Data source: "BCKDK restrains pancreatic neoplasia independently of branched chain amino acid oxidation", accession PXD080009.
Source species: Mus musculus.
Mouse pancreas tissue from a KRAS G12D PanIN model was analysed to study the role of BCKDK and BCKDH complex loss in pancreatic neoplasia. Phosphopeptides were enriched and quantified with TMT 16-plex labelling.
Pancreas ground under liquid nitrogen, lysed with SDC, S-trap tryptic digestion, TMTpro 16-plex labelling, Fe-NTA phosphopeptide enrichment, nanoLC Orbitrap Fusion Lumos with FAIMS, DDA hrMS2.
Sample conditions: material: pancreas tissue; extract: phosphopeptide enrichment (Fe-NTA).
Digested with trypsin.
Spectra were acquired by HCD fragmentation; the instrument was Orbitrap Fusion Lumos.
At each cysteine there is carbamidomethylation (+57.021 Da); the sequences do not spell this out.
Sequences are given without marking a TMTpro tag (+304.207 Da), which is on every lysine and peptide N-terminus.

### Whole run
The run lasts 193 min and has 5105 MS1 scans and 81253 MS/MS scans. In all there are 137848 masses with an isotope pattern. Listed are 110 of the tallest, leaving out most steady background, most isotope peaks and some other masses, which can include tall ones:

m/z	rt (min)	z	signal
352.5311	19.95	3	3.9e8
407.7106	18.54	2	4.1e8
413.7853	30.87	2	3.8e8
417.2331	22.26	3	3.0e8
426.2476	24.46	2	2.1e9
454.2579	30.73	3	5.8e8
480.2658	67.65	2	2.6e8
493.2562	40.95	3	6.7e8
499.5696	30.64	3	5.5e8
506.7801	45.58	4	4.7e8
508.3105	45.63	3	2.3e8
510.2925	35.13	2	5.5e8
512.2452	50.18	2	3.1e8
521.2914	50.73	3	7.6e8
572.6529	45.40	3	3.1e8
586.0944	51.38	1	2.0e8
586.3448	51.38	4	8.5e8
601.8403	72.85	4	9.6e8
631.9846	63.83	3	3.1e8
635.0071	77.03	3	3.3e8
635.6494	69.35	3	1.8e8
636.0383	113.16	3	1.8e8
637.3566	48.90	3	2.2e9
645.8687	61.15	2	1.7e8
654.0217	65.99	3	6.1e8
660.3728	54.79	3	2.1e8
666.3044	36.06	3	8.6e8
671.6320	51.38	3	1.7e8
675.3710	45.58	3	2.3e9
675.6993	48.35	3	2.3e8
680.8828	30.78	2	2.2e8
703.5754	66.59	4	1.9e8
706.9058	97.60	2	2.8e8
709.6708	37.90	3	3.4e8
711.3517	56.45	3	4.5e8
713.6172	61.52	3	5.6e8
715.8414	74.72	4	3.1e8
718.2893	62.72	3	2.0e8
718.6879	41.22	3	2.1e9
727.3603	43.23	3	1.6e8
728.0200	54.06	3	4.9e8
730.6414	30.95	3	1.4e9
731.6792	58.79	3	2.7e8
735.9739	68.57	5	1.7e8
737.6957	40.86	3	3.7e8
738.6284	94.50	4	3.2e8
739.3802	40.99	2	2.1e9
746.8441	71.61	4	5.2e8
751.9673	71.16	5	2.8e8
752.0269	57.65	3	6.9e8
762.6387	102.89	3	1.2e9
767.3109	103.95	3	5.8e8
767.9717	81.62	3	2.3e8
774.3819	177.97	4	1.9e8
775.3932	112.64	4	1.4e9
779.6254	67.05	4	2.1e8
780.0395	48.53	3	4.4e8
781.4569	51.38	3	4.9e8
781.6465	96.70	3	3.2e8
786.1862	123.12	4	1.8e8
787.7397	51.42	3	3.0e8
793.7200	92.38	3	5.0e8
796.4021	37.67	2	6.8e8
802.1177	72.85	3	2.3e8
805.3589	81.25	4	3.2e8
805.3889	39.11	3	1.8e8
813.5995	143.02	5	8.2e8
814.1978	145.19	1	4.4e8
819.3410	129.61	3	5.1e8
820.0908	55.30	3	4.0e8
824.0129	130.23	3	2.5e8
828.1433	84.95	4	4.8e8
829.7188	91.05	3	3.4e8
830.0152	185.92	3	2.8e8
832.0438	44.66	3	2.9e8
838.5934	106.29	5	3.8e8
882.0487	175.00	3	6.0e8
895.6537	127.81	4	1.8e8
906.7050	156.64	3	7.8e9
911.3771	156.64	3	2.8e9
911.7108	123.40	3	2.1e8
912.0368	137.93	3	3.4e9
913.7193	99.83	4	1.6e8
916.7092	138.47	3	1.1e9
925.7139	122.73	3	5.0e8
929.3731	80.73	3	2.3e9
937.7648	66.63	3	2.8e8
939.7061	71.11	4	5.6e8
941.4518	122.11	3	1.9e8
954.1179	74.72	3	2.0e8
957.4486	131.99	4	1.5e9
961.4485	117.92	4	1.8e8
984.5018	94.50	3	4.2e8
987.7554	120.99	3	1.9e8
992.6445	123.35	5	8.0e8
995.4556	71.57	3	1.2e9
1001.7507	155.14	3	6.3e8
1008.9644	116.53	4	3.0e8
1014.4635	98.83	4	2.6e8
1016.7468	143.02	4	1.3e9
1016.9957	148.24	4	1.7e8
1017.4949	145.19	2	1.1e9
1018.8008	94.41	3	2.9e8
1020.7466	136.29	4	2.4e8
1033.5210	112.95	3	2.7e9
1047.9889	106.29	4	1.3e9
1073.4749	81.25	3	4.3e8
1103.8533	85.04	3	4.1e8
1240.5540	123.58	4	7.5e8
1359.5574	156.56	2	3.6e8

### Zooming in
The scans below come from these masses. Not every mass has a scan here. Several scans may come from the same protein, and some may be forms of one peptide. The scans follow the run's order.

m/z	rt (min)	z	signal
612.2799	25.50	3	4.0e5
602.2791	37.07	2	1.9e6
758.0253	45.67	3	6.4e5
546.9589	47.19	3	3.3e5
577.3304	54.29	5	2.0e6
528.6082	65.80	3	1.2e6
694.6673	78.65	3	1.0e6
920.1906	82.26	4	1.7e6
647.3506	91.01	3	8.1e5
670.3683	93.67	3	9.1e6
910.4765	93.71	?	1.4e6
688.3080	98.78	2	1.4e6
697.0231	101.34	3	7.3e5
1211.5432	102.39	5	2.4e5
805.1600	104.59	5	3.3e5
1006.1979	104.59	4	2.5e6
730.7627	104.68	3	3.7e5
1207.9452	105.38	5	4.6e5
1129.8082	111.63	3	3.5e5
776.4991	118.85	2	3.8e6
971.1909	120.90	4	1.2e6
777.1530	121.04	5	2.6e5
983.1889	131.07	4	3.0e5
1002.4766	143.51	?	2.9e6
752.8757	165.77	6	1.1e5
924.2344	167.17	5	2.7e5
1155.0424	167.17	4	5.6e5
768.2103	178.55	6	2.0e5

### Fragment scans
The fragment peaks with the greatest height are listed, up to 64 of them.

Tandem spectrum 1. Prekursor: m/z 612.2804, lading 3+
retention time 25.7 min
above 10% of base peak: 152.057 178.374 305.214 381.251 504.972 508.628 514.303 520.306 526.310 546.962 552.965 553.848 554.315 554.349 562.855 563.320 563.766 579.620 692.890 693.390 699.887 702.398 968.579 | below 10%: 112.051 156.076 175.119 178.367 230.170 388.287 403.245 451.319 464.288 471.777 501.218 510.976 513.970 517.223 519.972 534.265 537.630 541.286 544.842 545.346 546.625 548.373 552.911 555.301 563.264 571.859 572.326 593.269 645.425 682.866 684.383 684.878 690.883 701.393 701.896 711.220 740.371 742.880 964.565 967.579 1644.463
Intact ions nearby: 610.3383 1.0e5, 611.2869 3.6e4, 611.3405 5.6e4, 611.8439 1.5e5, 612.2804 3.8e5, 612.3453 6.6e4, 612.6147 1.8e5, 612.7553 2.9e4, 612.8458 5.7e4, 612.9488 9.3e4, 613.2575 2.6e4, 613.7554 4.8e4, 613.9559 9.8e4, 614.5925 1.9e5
Fragment annotation: no ion series assigned
Candidates: no reliable match

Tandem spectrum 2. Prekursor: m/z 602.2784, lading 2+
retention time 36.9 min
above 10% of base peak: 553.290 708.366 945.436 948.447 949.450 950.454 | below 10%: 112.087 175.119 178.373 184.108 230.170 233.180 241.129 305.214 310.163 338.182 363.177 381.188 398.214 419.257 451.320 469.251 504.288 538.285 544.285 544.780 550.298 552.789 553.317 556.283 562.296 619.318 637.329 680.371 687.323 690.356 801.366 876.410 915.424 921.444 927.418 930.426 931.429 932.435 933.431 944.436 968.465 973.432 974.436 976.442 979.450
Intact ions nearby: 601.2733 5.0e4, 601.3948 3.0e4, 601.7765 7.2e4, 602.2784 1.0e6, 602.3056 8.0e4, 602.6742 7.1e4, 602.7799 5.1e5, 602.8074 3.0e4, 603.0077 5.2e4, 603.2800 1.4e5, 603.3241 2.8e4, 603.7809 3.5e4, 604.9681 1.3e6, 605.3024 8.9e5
Fragment annotation: 175.119 is y1 | 419.257 is b1 | 550.298 is b2 | 637.329 is b3 | 708.366 is b4 | 398.214 is y4-H3PO4 | 469.251 is y5-H3PO4 | 556.283 is y6-H3PO4 | 687.323 is y7-H3PO4 | 619.318 is b3-H2O | 690.356 is b4-H2O | 680.371 is a4 | 553.290 is parent-H3PO4^2+ | 112.087 is immonium R-NH3 | 305.214 is cleaved tag
Candidates: {"NMSAPGS[Phospho]R": "high"}
From: Desmoplakin (Dsp, E9Q557)

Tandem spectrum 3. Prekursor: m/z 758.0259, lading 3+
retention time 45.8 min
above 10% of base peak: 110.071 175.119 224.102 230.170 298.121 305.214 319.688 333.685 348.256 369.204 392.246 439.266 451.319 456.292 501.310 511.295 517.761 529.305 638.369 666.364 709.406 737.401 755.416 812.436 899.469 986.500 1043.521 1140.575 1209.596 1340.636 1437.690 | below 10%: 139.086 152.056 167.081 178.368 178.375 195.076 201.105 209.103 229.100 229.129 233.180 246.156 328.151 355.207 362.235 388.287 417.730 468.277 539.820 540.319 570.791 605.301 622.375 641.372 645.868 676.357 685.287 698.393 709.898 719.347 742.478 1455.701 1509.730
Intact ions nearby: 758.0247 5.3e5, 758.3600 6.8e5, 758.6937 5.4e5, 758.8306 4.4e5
Fragment annotation: 175.119 is y1 | 246.156 is y2 | 456.292 is y4 | 641.372 is y6 | 698.393 is y7 | 755.416 is y8 | 812.436 is y9 | 899.469 is y10 | 986.500 is y11 | 1043.521 is y12 | 1140.575 is y13 | 570.791 is y13^2+ | 392.246 is b1 | 529.305 is b2 | 666.364 is b3 | 333.685 is b3^2+ | 737.401 is b4 | 369.204 is b4^2+ | 417.730 is b5^2+ | 229.129 is y2-NH3 | 439.266 is y4-NH3 | 1209.596 is y14-H3PO4 | 605.301 is y14-H3PO4^2+ | 1340.636 is y15-H3PO4 | 1437.690 is y16-H3PO4 | 719.347 is y16-H3PO4^2+ | 511.295 is b2-H2O | 517.761 is b7-H3PO4^2+ | 501.310 is a2 | 638.369 is a3 | 709.406 is a4 | 201.105 is internal-PM-CO | 209.103 is internal-HA | 229.100 is internal-PM | 110.071 is immonium H | 305.214 is cleaved tag
Candidates: {"SHHAPMS[Phospho]PGSSGGGGQPLAR": "high"}
From: AT-rich interactive domain-containing protein 1A (Arid1a, A2BH40)

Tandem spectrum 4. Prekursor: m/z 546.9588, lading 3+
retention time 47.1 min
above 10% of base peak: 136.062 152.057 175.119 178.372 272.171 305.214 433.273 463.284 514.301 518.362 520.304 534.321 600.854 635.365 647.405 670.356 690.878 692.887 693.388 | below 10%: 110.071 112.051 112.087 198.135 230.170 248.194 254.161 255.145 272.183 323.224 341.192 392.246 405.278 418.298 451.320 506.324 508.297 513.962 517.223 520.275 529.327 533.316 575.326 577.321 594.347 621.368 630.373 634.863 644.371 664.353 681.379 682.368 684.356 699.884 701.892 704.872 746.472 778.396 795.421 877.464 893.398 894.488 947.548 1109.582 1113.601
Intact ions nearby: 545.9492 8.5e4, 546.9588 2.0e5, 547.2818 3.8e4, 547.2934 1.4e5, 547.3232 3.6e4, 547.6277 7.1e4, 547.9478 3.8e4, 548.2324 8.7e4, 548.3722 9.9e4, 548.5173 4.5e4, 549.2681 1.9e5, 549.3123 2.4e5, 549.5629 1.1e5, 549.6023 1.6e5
Fragment annotation: 175.119 is y1 | 272.171 is y2 | 893.398 is y7 | 392.246 is b1 | 463.284 is b2 | 534.321 is b3 | 647.405 is b4 | 746.472 is b5 | 947.548 is b7 | 600.854 is b9^2+ | 684.356 is b10^2+ | 254.161 is y2-H2O | 255.145 is y2-NH3 | 341.192 is y3-H3PO4 | 594.347 is y5-H3PO4 | 681.379 is y6-H3PO4 | 795.421 is y7-H3PO4 | 894.488 is y8-H3PO4 | 575.326 is y11-H3PO4^2+ | 635.365 is b10-H3PO4^2+ | 506.324 is a3 | 514.301 is parent-H3PO4^3+ | 112.087 is immonium R-NH3 | 305.214 is cleaved tag
Candidates: {"SAAIVNSPRS[Phospho]PR": "high"}
From: DNA-binding protein Rfx5 (Rfx5, Q9JL61)

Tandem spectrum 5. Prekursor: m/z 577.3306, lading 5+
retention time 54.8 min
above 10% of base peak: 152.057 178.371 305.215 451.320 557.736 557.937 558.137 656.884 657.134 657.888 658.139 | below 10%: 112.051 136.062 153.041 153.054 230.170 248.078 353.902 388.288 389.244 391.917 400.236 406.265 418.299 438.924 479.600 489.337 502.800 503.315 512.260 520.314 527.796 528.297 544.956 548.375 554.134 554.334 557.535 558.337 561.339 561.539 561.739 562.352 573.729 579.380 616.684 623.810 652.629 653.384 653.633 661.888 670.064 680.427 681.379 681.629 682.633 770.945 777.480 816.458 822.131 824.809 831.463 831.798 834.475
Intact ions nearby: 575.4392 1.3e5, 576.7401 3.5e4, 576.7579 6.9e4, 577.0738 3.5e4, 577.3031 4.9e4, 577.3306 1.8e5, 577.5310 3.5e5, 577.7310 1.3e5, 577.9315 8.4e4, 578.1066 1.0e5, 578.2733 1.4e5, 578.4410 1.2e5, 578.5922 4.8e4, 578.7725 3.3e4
Fragment annotation: 451.320 is y1 | 579.380 is y2 | 680.427 is y3 | 777.480 is y4 | 389.244 is y4^2+ | 770.945 is y8^2+ | 562.352 is y2-NH3 | 557.736 is parent-H3PO4^5+ | 573.729 is parent-H2O^5+ | 305.215 is cleaved tag | 557.937 is parent-H3PO4^5+ M+1 | 558.137 is parent-H3PO4^5+ M+2 | 558.337 is parent-H3PO4^5+ M+3
Candidates: {"RKPS[Phospho]NASDKEPTQK": "low", "RKPSNAS[Phospho]DKEPTQK": "very low"}
From: SAM and SH3 domain-containing protein 3 (Sash3, Q8K352)

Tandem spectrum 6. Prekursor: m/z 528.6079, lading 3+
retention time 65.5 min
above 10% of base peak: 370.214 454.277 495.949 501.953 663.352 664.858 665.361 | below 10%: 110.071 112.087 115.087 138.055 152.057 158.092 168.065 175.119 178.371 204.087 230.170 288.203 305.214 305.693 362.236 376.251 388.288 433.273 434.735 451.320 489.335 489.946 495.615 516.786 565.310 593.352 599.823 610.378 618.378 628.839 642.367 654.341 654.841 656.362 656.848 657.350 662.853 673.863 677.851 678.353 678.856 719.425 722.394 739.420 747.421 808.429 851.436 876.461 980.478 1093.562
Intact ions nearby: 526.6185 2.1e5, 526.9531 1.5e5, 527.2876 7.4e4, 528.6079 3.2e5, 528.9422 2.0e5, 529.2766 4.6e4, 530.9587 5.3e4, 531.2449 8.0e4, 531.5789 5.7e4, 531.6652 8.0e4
Fragment annotation: 175.119 is y1 | 288.203 is y2 | 376.251 is b1 | 489.335 is b2 | 618.378 is b3 | 747.421 is b4 | 876.461 is b5 | 516.786 is b6^2+ | 565.310 is b7^2+ | 158.092 is y1-NH3 | 454.277 is y4-H3PO4 | 610.378 is y5-H3PO4 | 305.693 is y5-H3PO4^2+ | 739.420 is y6-H3PO4 | 370.214 is y6-H3PO4^2+ | 434.735 is y7-H3PO4^2+ | 599.823 is b8-H3PO4^2+ | 656.362 is b9-H3PO4^2+ | 719.425 is a4 | 495.949 is parent-H3PO4^3+ | 112.087 is immonium R-NH3 | 305.214 is cleaved tag
Candidates: {"ALEEERPS[Phospho]LR": "high"}
From: Ribonuclease inhibitor (Rnh1, Q91VI7)

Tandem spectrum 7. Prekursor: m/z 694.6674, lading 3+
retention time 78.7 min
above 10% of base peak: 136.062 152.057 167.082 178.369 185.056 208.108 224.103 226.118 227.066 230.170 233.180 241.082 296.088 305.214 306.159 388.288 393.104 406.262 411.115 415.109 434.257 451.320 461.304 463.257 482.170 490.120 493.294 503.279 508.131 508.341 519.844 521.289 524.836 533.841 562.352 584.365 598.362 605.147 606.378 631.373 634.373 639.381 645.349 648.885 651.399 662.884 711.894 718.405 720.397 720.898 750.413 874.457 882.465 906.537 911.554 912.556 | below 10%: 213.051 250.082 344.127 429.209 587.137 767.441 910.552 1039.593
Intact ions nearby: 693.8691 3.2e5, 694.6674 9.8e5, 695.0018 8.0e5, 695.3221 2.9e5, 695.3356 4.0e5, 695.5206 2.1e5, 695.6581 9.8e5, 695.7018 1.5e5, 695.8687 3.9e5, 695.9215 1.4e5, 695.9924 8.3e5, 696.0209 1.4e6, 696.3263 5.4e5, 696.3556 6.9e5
Fragment annotation: 451.320 is y1 | 508.341 is y2 | 639.381 is y3 | 767.441 is y4 | 882.465 is y5 | 406.262 is b1 | 631.373 is b3 | 718.405 is b4 | 750.413 is y4-NH3 | 874.457 is b6-H3PO4 | 344.127 is internal-PMD | 305.214 is cleaved tag
Candidates: {"TPQSSS[Phospho]PMDQMGK": "medium", "TPQSS[Phospho]SPMDQMGK": "very low"}
From: AT-rich interactive domain-containing protein 1A (Arid1a, A2BH40)

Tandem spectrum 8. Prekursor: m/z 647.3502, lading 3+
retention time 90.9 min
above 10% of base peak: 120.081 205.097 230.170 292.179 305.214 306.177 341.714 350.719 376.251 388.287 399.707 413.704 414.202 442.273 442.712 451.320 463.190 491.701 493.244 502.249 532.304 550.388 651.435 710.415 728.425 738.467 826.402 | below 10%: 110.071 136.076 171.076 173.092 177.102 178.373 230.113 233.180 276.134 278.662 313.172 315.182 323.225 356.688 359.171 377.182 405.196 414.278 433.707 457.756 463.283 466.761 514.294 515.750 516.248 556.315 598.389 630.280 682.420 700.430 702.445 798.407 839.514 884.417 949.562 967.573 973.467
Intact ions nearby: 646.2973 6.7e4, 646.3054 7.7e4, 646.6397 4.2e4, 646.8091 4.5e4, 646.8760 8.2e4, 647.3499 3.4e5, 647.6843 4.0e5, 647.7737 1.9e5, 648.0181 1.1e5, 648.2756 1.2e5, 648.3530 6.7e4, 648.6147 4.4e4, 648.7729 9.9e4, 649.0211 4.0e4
Fragment annotation: 451.320 is y1 | 550.388 is y2 | 651.435 is y3 | 738.467 is y4 | 839.514 is y5 | 967.573 is y7 | 376.251 is b1 | 463.283 is b2 | 630.280 is b3 | 826.402 is b5 | 973.467 is b6 | 949.562 is y7-H2O | 532.304 is b3-H3PO4 | 728.425 is b5-H3PO4 | 798.407 is a5 | 230.113 is internal-GAT | 276.134 is internal-FGA | 377.182 is internal-FGAT | 120.081 is immonium F | 305.214 is cleaved tag
Candidates: {"ASS[Phospho]PVFGATSTVK": "high"}
From: DNA endonuclease RBBP8 (Rbbp8, Q80YR6)

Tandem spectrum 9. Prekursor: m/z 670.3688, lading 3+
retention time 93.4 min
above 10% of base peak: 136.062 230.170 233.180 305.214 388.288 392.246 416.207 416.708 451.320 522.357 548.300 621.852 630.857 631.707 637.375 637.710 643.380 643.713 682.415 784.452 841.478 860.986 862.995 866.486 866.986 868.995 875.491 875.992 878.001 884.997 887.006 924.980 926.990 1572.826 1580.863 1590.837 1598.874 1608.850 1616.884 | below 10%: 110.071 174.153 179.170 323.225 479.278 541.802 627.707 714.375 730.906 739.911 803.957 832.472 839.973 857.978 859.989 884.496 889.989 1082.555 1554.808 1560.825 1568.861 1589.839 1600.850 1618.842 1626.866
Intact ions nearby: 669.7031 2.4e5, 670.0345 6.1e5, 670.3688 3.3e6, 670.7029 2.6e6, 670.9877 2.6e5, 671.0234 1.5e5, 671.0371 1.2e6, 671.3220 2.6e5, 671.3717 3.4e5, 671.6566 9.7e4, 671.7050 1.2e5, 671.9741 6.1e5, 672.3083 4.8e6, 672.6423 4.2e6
Fragment annotation: 451.320 is y1 | 522.357 is y2 | 784.452 is y4 | 682.415 is y6^2+ | 392.246 is b1 | 479.278 is b2 | 548.300 is b3-H3PO4 | 621.852 is b6-H3PO4^2+ | 730.906 is b8-H3PO4^2+ | 637.710 is parent-H3PO4^3+ | 305.214 is cleaved tag
Candidates: {"SSS[Phospho]FKDFAK": "fairly high"}
From: SAM and SH3 domain-containing protein 3 (Sash3, Q8K352)

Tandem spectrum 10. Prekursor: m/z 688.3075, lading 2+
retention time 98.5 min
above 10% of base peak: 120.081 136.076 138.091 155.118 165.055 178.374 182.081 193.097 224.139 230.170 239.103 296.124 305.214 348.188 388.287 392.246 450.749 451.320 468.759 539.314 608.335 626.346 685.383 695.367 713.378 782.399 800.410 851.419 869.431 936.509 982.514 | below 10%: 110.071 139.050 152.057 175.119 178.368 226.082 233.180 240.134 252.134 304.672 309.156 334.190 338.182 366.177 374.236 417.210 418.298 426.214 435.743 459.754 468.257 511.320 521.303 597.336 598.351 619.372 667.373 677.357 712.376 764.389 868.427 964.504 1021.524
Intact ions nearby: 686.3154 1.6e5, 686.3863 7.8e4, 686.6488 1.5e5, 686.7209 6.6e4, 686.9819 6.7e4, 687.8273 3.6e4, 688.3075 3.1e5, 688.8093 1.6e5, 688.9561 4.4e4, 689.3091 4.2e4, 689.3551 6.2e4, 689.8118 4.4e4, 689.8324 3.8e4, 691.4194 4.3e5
Fragment annotation: 182.081 is y1 | 239.103 is y2 | 296.124 is y3 | 392.246 is b1 | 539.314 is b2 | 626.346 is b3 | 713.378 is b4 | 800.410 is b5 | 521.303 is b2-H2O | 608.335 is b3-H2O | 695.367 is b4-H2O | 782.399 is b5-H2O | 869.431 is b6-H3PO4 | 982.514 is b7-H3PO4 | 511.320 is a2 | 598.351 is a3 | 685.383 is a4 | 120.081 is immonium F | 136.076 is immonium Y | 305.214 is cleaved tag
Candidates: {"SFSSSS[Phospho]IGGY": "fairly high"}
From: Desmoplakin (Dsp, E9Q557)

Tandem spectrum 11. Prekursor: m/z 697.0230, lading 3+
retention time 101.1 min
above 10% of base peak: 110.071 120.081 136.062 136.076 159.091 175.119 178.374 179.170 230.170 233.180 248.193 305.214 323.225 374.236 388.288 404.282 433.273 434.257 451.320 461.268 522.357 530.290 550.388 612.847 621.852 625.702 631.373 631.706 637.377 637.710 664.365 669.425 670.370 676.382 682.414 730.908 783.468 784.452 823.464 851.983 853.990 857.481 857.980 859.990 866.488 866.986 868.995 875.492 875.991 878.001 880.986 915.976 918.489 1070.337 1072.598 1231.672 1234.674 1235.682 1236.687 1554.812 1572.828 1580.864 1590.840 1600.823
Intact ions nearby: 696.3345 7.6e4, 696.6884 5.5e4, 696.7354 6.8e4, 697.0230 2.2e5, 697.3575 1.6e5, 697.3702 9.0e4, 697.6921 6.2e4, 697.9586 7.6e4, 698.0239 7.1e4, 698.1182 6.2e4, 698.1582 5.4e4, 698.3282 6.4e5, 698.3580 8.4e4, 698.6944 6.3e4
Relative to scan 9, this peptide measures about 79.96 Da heavier. Shared peaks include that scan's y1, y2, y4 and y6^2+.
Fragment annotation: 451.320 is y1 | 522.357 is y2 | 669.425 is y3 | 784.452 is y4 | 682.414 is y6^2+ | 1600.823 is y8-NH3 | 461.268 is b2-H3PO4 | 664.365 is parent-H3PO4^3+ | 120.081 is immonium F | 305.214 is cleaved tag
Candidates: {"S[Phospho]SS[Phospho]FKDFAK": "medium", "SS[Phospho]S[Phospho]FKDFAK": "very low"}
From: SAM and SH3 domain-containing protein 3 (Sash3, Q8K352)

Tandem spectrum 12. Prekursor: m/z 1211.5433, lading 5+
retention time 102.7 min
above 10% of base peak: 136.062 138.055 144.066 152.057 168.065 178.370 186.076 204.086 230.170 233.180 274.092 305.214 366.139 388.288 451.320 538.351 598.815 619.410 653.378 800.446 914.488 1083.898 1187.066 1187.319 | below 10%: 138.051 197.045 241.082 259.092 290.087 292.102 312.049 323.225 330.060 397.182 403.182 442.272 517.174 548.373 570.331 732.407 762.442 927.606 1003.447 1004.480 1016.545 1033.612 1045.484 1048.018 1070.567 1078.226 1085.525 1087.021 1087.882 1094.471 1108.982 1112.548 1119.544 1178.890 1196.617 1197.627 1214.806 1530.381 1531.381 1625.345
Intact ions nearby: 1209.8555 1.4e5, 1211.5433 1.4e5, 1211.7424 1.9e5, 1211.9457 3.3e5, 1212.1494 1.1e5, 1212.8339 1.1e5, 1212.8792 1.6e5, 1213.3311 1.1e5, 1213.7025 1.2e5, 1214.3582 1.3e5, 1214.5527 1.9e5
Fragment annotation: 451.320 is y1 | 538.351 is y2 | 653.378 is y3 | 800.446 is y4 | 914.488 is y5 | 1196.617 is y8 | 598.815 is y8^2+ | 442.272 is b1 | 570.331 is b2 | 305.214 is cleaved tag | 1197.627 is y8 M+1
Candidates: {"HQWGEEEPNSQM[Oxidation]EKDHNS[Phospho]EDEDEDKYADDIDMPGQNFDSK isolated at M+2": "very low", "HQWGEEEPNS[Phospho]QM[Oxidation]EKDHNSEDEDEDKYADDIDMPGQNFDSK isolated at M+2": "very low", "HQWGEEEPNS[Phospho]QMEKDHNSEDEDEDKYADDIDM[Oxidation]PGQNFDSK isolated at M+2": "very low"}
From: Pre-mRNA-splicing factor SLU7 (Slu7, Q8BHJ9), if the peptide is right

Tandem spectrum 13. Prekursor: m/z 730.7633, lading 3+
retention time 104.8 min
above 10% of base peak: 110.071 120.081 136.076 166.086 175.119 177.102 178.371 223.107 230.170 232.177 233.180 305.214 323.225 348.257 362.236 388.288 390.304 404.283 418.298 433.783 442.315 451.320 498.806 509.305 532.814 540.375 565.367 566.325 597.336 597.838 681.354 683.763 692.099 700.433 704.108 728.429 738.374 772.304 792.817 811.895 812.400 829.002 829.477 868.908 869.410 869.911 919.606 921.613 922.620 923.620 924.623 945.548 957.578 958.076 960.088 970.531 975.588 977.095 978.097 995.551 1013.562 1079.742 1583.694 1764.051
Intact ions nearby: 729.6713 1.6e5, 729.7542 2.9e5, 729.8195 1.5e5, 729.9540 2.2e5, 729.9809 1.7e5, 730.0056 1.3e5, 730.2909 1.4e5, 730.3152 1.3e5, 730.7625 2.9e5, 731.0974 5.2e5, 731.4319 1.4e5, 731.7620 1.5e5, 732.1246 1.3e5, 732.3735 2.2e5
Fragment annotation: 451.320 is y1 | 442.315 is y2^2+ | 1079.742 is y4 | 540.375 is y4^2+ | 418.298 is b1 | 565.367 is b2 | 728.429 is b3 | 829.477 is b4 | 1013.562 is b6-H3PO4 | 390.304 is a1 | 700.433 is a3 | 120.081 is immonium F | 136.076 is immonium Y | 305.214 is cleaved tag
Candidates: {"IFYTTT[Phospho]PVKK": "medium", "IFYTT[Phospho]TPVKK": "very low"}
From: Endoribonuclease LACTB2 (Lactb2, Q99KR3)

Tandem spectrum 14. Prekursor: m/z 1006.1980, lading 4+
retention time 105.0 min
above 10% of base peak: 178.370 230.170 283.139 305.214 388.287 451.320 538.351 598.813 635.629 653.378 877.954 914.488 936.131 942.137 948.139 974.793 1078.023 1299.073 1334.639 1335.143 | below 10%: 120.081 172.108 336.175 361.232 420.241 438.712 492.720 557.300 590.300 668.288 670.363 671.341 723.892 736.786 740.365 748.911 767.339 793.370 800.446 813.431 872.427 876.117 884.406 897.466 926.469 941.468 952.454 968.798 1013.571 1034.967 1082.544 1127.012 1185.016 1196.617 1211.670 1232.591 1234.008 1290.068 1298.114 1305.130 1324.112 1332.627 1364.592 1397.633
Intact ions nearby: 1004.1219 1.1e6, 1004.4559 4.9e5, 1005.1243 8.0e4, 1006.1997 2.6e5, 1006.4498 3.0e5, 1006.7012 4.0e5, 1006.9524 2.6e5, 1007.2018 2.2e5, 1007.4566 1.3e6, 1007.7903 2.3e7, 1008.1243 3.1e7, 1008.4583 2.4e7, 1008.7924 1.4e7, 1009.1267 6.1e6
Fragment annotation: 451.320 is y1 | 538.351 is y2 | 653.378 is y3 | 800.446 is y4 | 914.488 is y5 | 1196.617 is y8 | 598.813 is y8^2+ | 420.241 is b1 | 557.300 is b2 | 671.341 is b3 | 336.175 is b3^2+ | 668.288 is b11^3+ | 1234.008 is b15^2+ | 897.466 is y5-NH3 | 1082.544 is y7-NH3 | 590.300 is y8-NH3^2+ | 884.406 is y13-H2O^2+ | 740.365 is b4-H3PO4 | 492.720 is b6-H3PO4^2+ | 736.786 is b10-H3PO4^2+ | 1185.016 is b15-H3PO4^2+ | 1299.073 is b17-H3PO4^2+ | 1364.592 is b18-H3PO4^2+ | 283.139 is internal-PGQ | 120.081 is immonium F | 305.214 is cleaved tag
Candidates: {"DHNS[Phospho]EDEDEDKYADDIDMPGQNFDSK": "high"}
From: Pre-mRNA-splicing factor SLU7 (Slu7, Q8BHJ9)

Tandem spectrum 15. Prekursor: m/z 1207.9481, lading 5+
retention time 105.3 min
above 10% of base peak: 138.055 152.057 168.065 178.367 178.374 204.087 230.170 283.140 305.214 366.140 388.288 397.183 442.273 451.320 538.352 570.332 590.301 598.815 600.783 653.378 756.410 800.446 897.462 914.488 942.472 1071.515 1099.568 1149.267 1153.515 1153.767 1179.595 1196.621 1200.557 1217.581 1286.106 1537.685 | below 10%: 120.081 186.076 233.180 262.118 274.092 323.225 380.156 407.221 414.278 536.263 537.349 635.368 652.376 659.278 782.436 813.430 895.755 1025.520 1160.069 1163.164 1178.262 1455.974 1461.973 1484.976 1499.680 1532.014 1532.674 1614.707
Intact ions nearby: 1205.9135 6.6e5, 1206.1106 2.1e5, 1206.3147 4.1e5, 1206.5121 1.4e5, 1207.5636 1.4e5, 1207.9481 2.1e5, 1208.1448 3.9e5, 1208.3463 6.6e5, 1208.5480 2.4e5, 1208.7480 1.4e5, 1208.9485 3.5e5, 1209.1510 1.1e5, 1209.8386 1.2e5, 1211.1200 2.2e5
Relative to scan 14, the neutral mass is about 2013.94 Da heavier. The peaks in common include that scan's y1, y2, y3, y4, y5, y8 and y8^2+.
Fragment annotation: 451.320 is y1 | 538.352 is y2 | 653.378 is y3 | 800.446 is y4 | 914.488 is y5 | 1099.568 is y7 | 1196.621 is y8 | 598.815 is y8^2+ | 442.273 is b1 | 570.332 is b2 | 756.410 is b3 | 813.430 is b4 | 407.221 is b4^2+ | 942.472 is b5 | 1071.515 is b6 | 536.263 is b6^2+ | 1200.557 is b7 | 600.783 is b7^2+ | 1160.069 is b14^2+ | 1217.581 is b15^2+ | 1286.106 is b16^2+ | 895.755 is b17^3+ | 1455.974 is b28^3+ | 1532.014 is b30^3+ | 635.368 is y3-H2O | 782.436 is y4-H2O | 897.462 is y5-NH3 | 1025.520 is y6-NH3 | 1179.595 is y8-NH3 | 590.301 is y8-NH3^2+ | 1499.680 is b20-H3PO4^2+ | 414.278 is a1 | 262.118 is internal-NF | 283.140 is internal-PGQ | 397.183 is internal-PGQN | 659.278 is internal-PGQNFD | 120.081 is immonium F | 305.214 is cleaved tag
Candidates: {"HQWGEEEPNSQMEKDHNS[Phospho]EDEDEDKYADDIDMPGQNFDSK": "high"}
From: Pre-mRNA-splicing factor SLU7 (Slu7, Q8BHJ9)

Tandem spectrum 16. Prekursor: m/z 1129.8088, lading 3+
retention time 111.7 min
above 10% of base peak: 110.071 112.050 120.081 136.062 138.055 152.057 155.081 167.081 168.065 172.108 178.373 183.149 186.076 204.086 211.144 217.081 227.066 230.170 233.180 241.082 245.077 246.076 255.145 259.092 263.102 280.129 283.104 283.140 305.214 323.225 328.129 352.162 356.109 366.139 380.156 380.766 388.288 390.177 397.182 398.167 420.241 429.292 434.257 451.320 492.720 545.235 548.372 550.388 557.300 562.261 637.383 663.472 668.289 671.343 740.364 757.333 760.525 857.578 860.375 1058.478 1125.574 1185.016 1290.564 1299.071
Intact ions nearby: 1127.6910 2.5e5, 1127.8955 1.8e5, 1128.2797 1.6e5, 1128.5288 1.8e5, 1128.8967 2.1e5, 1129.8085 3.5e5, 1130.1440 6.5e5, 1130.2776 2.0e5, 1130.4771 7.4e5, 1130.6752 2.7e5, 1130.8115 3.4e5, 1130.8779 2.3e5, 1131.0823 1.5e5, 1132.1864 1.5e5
Against scan 14, the neutral mass is about 634.36 Da lighter. Recurring here: that scan's b1, b2 and b3. Moved by the same mass: scan 14's y5 to 280.129 (y2 here), y8 to 562.261 (y5 here).
Fragment annotation: 280.129 is y2 | 562.261 is y5 | 420.241 is b1 | 557.300 is b2 | 671.343 is b3 | 263.102 is y2-NH3 | 390.177 is y3-H2O | 545.235 is y5-NH3 | 740.364 is b4-H3PO4 | 492.720 is b6-H3PO4^2+ | 1185.016 is b15-H3PO4^2+ | 1299.071 is b17-H3PO4^2+ | 110.071 is immonium H | 120.081 is immonium F | 305.214 is cleaved tag
Candidates: {"DHNS[Phospho]EDEDEDKYADDIDMPGQNF": "fairly high"}
From: Pre-mRNA-splicing factor SLU7 (Slu7, Q8BHJ9)

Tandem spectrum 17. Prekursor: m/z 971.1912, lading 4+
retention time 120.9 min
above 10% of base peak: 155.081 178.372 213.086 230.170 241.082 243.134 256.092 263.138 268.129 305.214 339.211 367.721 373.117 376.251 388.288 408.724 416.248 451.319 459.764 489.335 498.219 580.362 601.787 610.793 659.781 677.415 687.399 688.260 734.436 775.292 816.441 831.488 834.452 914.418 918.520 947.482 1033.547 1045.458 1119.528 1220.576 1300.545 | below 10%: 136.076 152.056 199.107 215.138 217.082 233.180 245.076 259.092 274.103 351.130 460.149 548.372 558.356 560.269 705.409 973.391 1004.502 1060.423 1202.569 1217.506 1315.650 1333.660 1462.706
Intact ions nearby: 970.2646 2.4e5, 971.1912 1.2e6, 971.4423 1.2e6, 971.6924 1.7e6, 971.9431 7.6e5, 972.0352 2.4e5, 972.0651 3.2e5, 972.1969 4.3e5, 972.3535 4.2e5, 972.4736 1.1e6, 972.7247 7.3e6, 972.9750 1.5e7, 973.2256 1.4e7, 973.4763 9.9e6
Fragment annotation: 451.319 is y1 | 580.362 is y2 | 677.415 is y3 | 339.211 is y3^2+ | 734.436 is y4 | 367.721 is y4^2+ | 831.488 is y5 | 416.248 is y5^2+ | 918.520 is y6 | 459.764 is y6^2+ | 1033.547 is y7 | 376.251 is b1 | 489.335 is b2 | 914.418 is b5 | 1045.458 is b6 | 1217.506 is b8 | 558.356 is b3-H3PO4 | 687.399 is b4-H3PO4 | 816.441 is b5-H3PO4 | 947.482 is b6-H3PO4 | 1004.502 is b7-H3PO4 | 1119.528 is b8-H3PO4 | 1220.576 is b9-H3PO4 | 1300.545 is b9-H2O | 1333.660 is b10-H3PO4 | 1462.706 is b11-H3PO4 | 155.081 is internal-PG | 199.107 is internal-PT | 213.086 is internal-PD | 215.138 is internal-TL | 217.082 is internal-DT | 241.082 is internal-EE-H2O | 243.134 is internal-LE | 256.092 is internal-GDT-H2O | 259.092 is internal-EE | 274.103 is internal-GDT | 373.117 is internal-PDC | 460.149 is internal-SPDC | 498.219 is internal-PTSPD | 688.260 is internal-PDCSLD | 305.214 is cleaved tag
Candidates: {"ALS[Phospho]EEMGDTLEEGSASPTSPDCSLDSPGPEK": "high"}
From: SAM and SH3 domain-containing protein 3 (Sash3, Q8K352)

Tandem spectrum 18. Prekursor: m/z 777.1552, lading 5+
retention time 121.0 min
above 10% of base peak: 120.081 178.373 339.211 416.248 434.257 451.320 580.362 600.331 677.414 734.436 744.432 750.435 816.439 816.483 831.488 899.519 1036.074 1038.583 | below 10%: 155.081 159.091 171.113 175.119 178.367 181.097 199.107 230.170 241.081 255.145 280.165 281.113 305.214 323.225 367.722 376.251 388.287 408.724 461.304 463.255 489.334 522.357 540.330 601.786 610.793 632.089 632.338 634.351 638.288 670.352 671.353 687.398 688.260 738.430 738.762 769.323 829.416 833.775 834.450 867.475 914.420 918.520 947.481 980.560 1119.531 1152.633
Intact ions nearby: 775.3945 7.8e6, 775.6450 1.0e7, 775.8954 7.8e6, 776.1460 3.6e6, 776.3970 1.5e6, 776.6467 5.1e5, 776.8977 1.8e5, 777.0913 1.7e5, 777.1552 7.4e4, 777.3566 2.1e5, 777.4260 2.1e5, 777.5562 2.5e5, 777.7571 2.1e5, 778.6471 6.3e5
The same neutral mass as scan 17, at another charge and at about the same time. The peaks in common include scan 17's y2, y3, y3^2+, y4, y4^2+, y5, y5^2+ and y6.
Fragment annotation: 451.320 is y1 | 580.362 is y2 | 677.414 is y3 | 339.211 is y3^2+ | 734.436 is y4 | 367.722 is y4^2+ | 831.488 is y5 | 416.248 is y5^2+ | 918.520 is y6 | 376.251 is b1 | 489.334 is b2 | 914.420 is b5 | 687.398 is b4-H3PO4 | 816.439 is b5-H3PO4 | 947.481 is b6-H3PO4 | 1119.531 is b8-H3PO4 | 688.260 is internal-PDCSLD | 305.214 is cleaved tag
Candidates: {"ALS[Phospho]EEMGDTLEEGSASPTSPDCSLDSPGPEK": "fairly high"}
From: SAM and SH3 domain-containing protein 3 (Sash3, Q8K352)

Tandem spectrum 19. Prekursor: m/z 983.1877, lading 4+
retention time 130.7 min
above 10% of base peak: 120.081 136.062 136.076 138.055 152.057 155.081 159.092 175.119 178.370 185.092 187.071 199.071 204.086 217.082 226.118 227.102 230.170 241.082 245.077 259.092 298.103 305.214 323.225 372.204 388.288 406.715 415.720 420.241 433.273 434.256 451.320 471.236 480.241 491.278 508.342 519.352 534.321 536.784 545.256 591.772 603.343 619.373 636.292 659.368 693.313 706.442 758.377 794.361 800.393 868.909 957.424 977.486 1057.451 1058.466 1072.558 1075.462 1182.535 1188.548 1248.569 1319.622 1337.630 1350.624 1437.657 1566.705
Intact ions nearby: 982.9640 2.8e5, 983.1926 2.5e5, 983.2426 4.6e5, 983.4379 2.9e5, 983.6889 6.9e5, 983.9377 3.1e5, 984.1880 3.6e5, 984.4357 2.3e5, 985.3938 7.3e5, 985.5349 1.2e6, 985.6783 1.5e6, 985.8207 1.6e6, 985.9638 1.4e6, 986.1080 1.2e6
Fragment annotation: 175.119 is y1 | 636.292 is y5 | 693.313 is y6 | 794.361 is y7 | 957.424 is y8 | 1182.535 is y10 | 591.772 is y10^2+ | 1350.624 is y12 | 1437.657 is y13 | 1566.705 is y14 | 433.273 is b1 | 534.321 is b2 | 1075.462 is b7 | 1188.548 is b8 | 603.343 is b3-H3PO4 | 977.486 is b7-H3PO4 | 1057.451 is b7-H2O | 1337.630 is b10-H3PO4 | 155.081 is internal-PG | 185.092 is internal-SP | 199.071 is internal-SE-H2O | 217.082 is internal-SE | 226.118 is internal-PQ | 241.082 is internal-EE-H2O | 259.092 is internal-EE | 120.081 is immonium F | 136.076 is immonium Y | 305.214 is cleaved tag
Candidates: {"QTS[Phospho]TGSELCSPGPGSGSFLEESPAPQYTGPFCGR": "medium", "QTST[Phospho]GSELCSPGPGSGSFLEESPAPQYTGPFCGR": "very low"}
From: SAM and SH3 domain-containing protein 3 (Sash3, Q8K352), if the peptide is right

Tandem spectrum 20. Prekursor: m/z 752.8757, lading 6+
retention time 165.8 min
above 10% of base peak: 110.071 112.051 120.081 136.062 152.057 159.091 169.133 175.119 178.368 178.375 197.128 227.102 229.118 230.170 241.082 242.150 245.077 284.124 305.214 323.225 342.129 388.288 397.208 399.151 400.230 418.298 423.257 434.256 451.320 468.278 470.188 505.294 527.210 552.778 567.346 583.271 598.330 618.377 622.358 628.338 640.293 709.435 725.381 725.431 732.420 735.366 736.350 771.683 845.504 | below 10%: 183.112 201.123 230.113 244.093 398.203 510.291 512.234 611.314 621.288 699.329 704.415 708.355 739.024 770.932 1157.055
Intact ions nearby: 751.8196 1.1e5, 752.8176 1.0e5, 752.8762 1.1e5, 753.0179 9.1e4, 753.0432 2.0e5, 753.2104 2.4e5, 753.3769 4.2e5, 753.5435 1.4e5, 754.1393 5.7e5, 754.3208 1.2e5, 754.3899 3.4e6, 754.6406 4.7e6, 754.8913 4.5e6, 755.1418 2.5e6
Fragment annotation: 175.119 is y1 | 400.230 is y3 | 598.330 is y5 | 771.683 is y20^3+ | 434.256 is b1 | 505.294 is b2 | 618.377 is b3 | 732.420 is b4 | 845.504 is b5 | 110.071 is immonium H | 159.091 is immonium W | 305.214 is cleaved tag
Candidates: {"EALNIIGDISTSTVSTPVPPPVDDTWLQNTSGHS[Phospho]PTPQR": "low", "EALNIIGDISTSTVSTPVPPPVDDTWLQNTS[Phospho]GHSPTPQR": "very low"}
From: Dynamin-2 (Dnm2, P39054), if the peptide is right

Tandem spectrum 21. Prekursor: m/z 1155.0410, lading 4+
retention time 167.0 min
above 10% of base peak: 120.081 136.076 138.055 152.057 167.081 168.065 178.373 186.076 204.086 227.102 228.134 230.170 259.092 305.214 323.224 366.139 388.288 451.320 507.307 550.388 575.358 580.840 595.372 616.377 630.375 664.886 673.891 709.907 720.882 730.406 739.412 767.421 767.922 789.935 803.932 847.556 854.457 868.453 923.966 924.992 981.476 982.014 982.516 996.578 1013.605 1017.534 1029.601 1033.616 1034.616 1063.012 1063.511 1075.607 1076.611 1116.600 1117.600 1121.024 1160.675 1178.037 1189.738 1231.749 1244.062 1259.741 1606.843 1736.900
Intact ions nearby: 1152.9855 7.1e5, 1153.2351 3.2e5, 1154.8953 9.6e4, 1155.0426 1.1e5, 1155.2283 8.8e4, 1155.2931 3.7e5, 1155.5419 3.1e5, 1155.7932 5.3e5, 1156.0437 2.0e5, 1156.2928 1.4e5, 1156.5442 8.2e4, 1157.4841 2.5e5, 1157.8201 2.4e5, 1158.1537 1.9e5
Fragment annotation: 451.320 is y1 | 550.388 is y2 | 847.556 is y5 | 1189.738 is y7 | 595.372 is y7^2+ | 709.907 is y9^2+ | 767.421 is y10^2+ | 575.358 is b2 | 1013.605 is b6 | 507.307 is b6^2+ | 1160.675 is b7 | 580.840 is b7^2+ | 1259.741 is b8 | 630.375 is b8^2+ | 673.891 is b9^2+ | 739.412 is b10^2+ | 1606.843 is b11 | 803.932 is b11^2+ | 868.453 is b12^2+ | 924.992 is b13^2+ | 982.014 is b14^2+ | 1017.534 is b15^2+ | 923.966 is y13-H3PO4^2+ | 981.476 is y14-H3PO4^2+ | 1063.012 is y15-H3PO4^2+ | 1178.037 is y17-H3PO4^2+ | 996.578 is b6-NH3 | 664.886 is b9-H2O^2+ | 730.406 is b10-H2O^2+ | 1231.749 is a8 | 228.134 is internal-LN | 259.092 is internal-EE | 120.081 is immonium F | 136.076 is immonium Y | 305.214 is cleaved tag | 767.922 is y10^2+ M+1 | 982.516 is b14^2+ M+1 | 1063.511 is y15-H3PO4^2+ M+1
Candidates: {"NRPLLDFVSMEELNAMDDYDS[Phospho]EDDNDWRPTVVK": "high"}
From: PHD finger protein 14 (Phf14, Q9D4H9)

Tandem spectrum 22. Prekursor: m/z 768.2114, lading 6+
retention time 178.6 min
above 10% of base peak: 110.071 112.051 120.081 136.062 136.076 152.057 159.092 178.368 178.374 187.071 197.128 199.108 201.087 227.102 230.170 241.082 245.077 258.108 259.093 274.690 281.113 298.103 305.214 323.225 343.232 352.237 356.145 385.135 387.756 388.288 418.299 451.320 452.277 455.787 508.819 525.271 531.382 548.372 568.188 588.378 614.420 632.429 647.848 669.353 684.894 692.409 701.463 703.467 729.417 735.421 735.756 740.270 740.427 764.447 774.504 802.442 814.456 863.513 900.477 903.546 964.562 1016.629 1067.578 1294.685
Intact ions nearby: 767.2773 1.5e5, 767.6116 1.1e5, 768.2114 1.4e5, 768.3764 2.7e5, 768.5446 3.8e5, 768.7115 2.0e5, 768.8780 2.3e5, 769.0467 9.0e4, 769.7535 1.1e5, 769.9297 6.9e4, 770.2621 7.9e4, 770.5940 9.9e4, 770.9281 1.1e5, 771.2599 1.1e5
Fragment annotation: 451.320 is y1 | 548.372 is y2 | 274.690 is y2^2+ | 764.447 is y4 | 863.513 is y5 | 964.562 is y6 | 684.894 is y10^2+ | 900.477 is y14^2+ | 418.299 is b1 | 531.382 is b2 | 632.429 is b3 | 703.467 is b4 | 774.504 is b5 | 903.546 is b6 | 1016.629 is b7 | 614.420 is b3-H2O | 258.108 is internal-EGA | 110.071 is immonium H | 136.076 is immonium Y | 305.214 is cleaved tag
Candidates: {"LLTAAELLLDYDTGS[Phospho]EEAEEGAESSQEPVAHTVSEPK": "very low", "LLTAAELLLDY[Phospho]DTGSEEAEEGAESSQEPVAHTVSEPK": "very low", "LLTAAELLLDYDT[Phospho]GSEEAEEGAESSQEPVAHTVSEPK": "very low", "LLTAAELLLDYDTGSEEAEEGAES[Phospho]SQEPVAHTVSEPK": "very low"}
From: SAM and SH3 domain-containing protein 3 (Sash3, Q8K352)

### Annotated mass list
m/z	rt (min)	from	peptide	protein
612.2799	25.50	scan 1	unknown	-
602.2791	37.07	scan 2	NMSAPGS[Phospho]R	Dsp
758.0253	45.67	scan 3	SHHAPMS[Phospho]PGSSGGGGQPLAR	Arid1a
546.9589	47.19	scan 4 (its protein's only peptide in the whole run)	SAAIVNSPRS[Phospho]PR	Rfx5 (rests on one peptide)
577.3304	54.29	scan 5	RKPS[Phospho]NASDKEPTQK (site uncertain)	Sash3
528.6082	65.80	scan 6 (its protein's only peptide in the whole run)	ALEEERPS[Phospho]LR	Rnh1 (rests on one peptide)
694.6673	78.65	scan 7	TPQSSS[Phospho]PMDQMGK (site uncertain)	Arid1a
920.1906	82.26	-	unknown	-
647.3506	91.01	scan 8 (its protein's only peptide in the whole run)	ASS[Phospho]PVFGATSTVK	Rbbp8 (rests on one peptide)
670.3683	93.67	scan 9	SSS[Phospho]FKDFAK	Sash3
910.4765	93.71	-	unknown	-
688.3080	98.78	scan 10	SFSSSS[Phospho]IGGY	Dsp
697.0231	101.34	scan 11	S[Phospho]SS[Phospho]FKDFAK (site uncertain)	Sash3
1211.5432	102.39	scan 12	HQWGEEEPNSQM[Oxidation]EKDHNS[Phospho]EDEDEDKYADDIDMPGQNFDSK isolated at M+2 (only a guess)	Slu7, if the peptide is right
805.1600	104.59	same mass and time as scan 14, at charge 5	DHNS[Phospho]EDEDEDKYADDIDMPGQNFDSK	Slu7
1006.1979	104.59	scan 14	DHNS[Phospho]EDEDEDKYADDIDMPGQNFDSK	Slu7
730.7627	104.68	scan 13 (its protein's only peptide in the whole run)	IFYTTT[Phospho]PVKK (site uncertain)	Lactb2 (rests on one peptide)
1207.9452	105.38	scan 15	HQWGEEEPNSQMEKDHNS[Phospho]EDEDEDKYADDIDMPGQNFDSK	Slu7
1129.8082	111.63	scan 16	DHNS[Phospho]EDEDEDKYADDIDMPGQNF	Slu7
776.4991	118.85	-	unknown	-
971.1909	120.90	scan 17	ALS[Phospho]EEMGDTLEEGSASPTSPDCSLDSPGPEK	Sash3
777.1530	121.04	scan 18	ALS[Phospho]EEMGDTLEEGSASPTSPDCSLDSPGPEK	Sash3
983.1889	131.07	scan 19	QTS[Phospho]TGSELCSPGPGSGSFLEESPAPQYTGPFCGR (uncertain)	Sash3, if the peptide is right
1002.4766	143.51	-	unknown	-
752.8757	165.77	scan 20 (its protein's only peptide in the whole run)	EALNIIGDISTSTVSTPVPPPVDDTWLQNTSGHS[Phospho]PTPQR (only a guess)	Dnm2, if the peptide is right (rests on one peptide)
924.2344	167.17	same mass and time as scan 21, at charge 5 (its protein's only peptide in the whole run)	NRPLLDFVSMEELNAMDDYDS[Phospho]EDDNDWRPTVVK	Phf14 (rests on one peptide)
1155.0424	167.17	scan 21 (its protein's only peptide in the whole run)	NRPLLDFVSMEELNAMDDYDS[Phospho]EDDNDWRPTVVK	Phf14 (rests on one peptide)
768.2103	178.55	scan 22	LLTAAELLLDYDTGS[Phospho]EEAEEGAESSQEPVAHTVSEPK (site uncertain)	Sash3

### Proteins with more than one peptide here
- Scans 2 and 10: 2 peptides of Desmoplakin (Dsp, E9Q557). These scans cover residues 2830-2837 and 2874-2883 of its 2883 residues.
- Scans 3 and 7: 2 peptides of AT-rich interactive domain-containing protein 1A (Arid1a, A2BH40). These scans cover residues 359-391 of its 2283 residues.
- Scans 5, 9, 11, 17, 18 and 22: 4 peptides of SAM and SH3 domain-containing protein 3 (Sash3, Q8K352). These scans cover residues 4-17, 25-33, 95-125 and 306-342 of its 380 residues. Scan 19 may belong here too.
- Scans 14, 15 and 16: 3 peptides of Pre-mRNA-splicing factor SLU7 (Slu7, Q8BHJ9). These scans cover residues 218-257 of its 585 residues. Scan 12 may belong here too.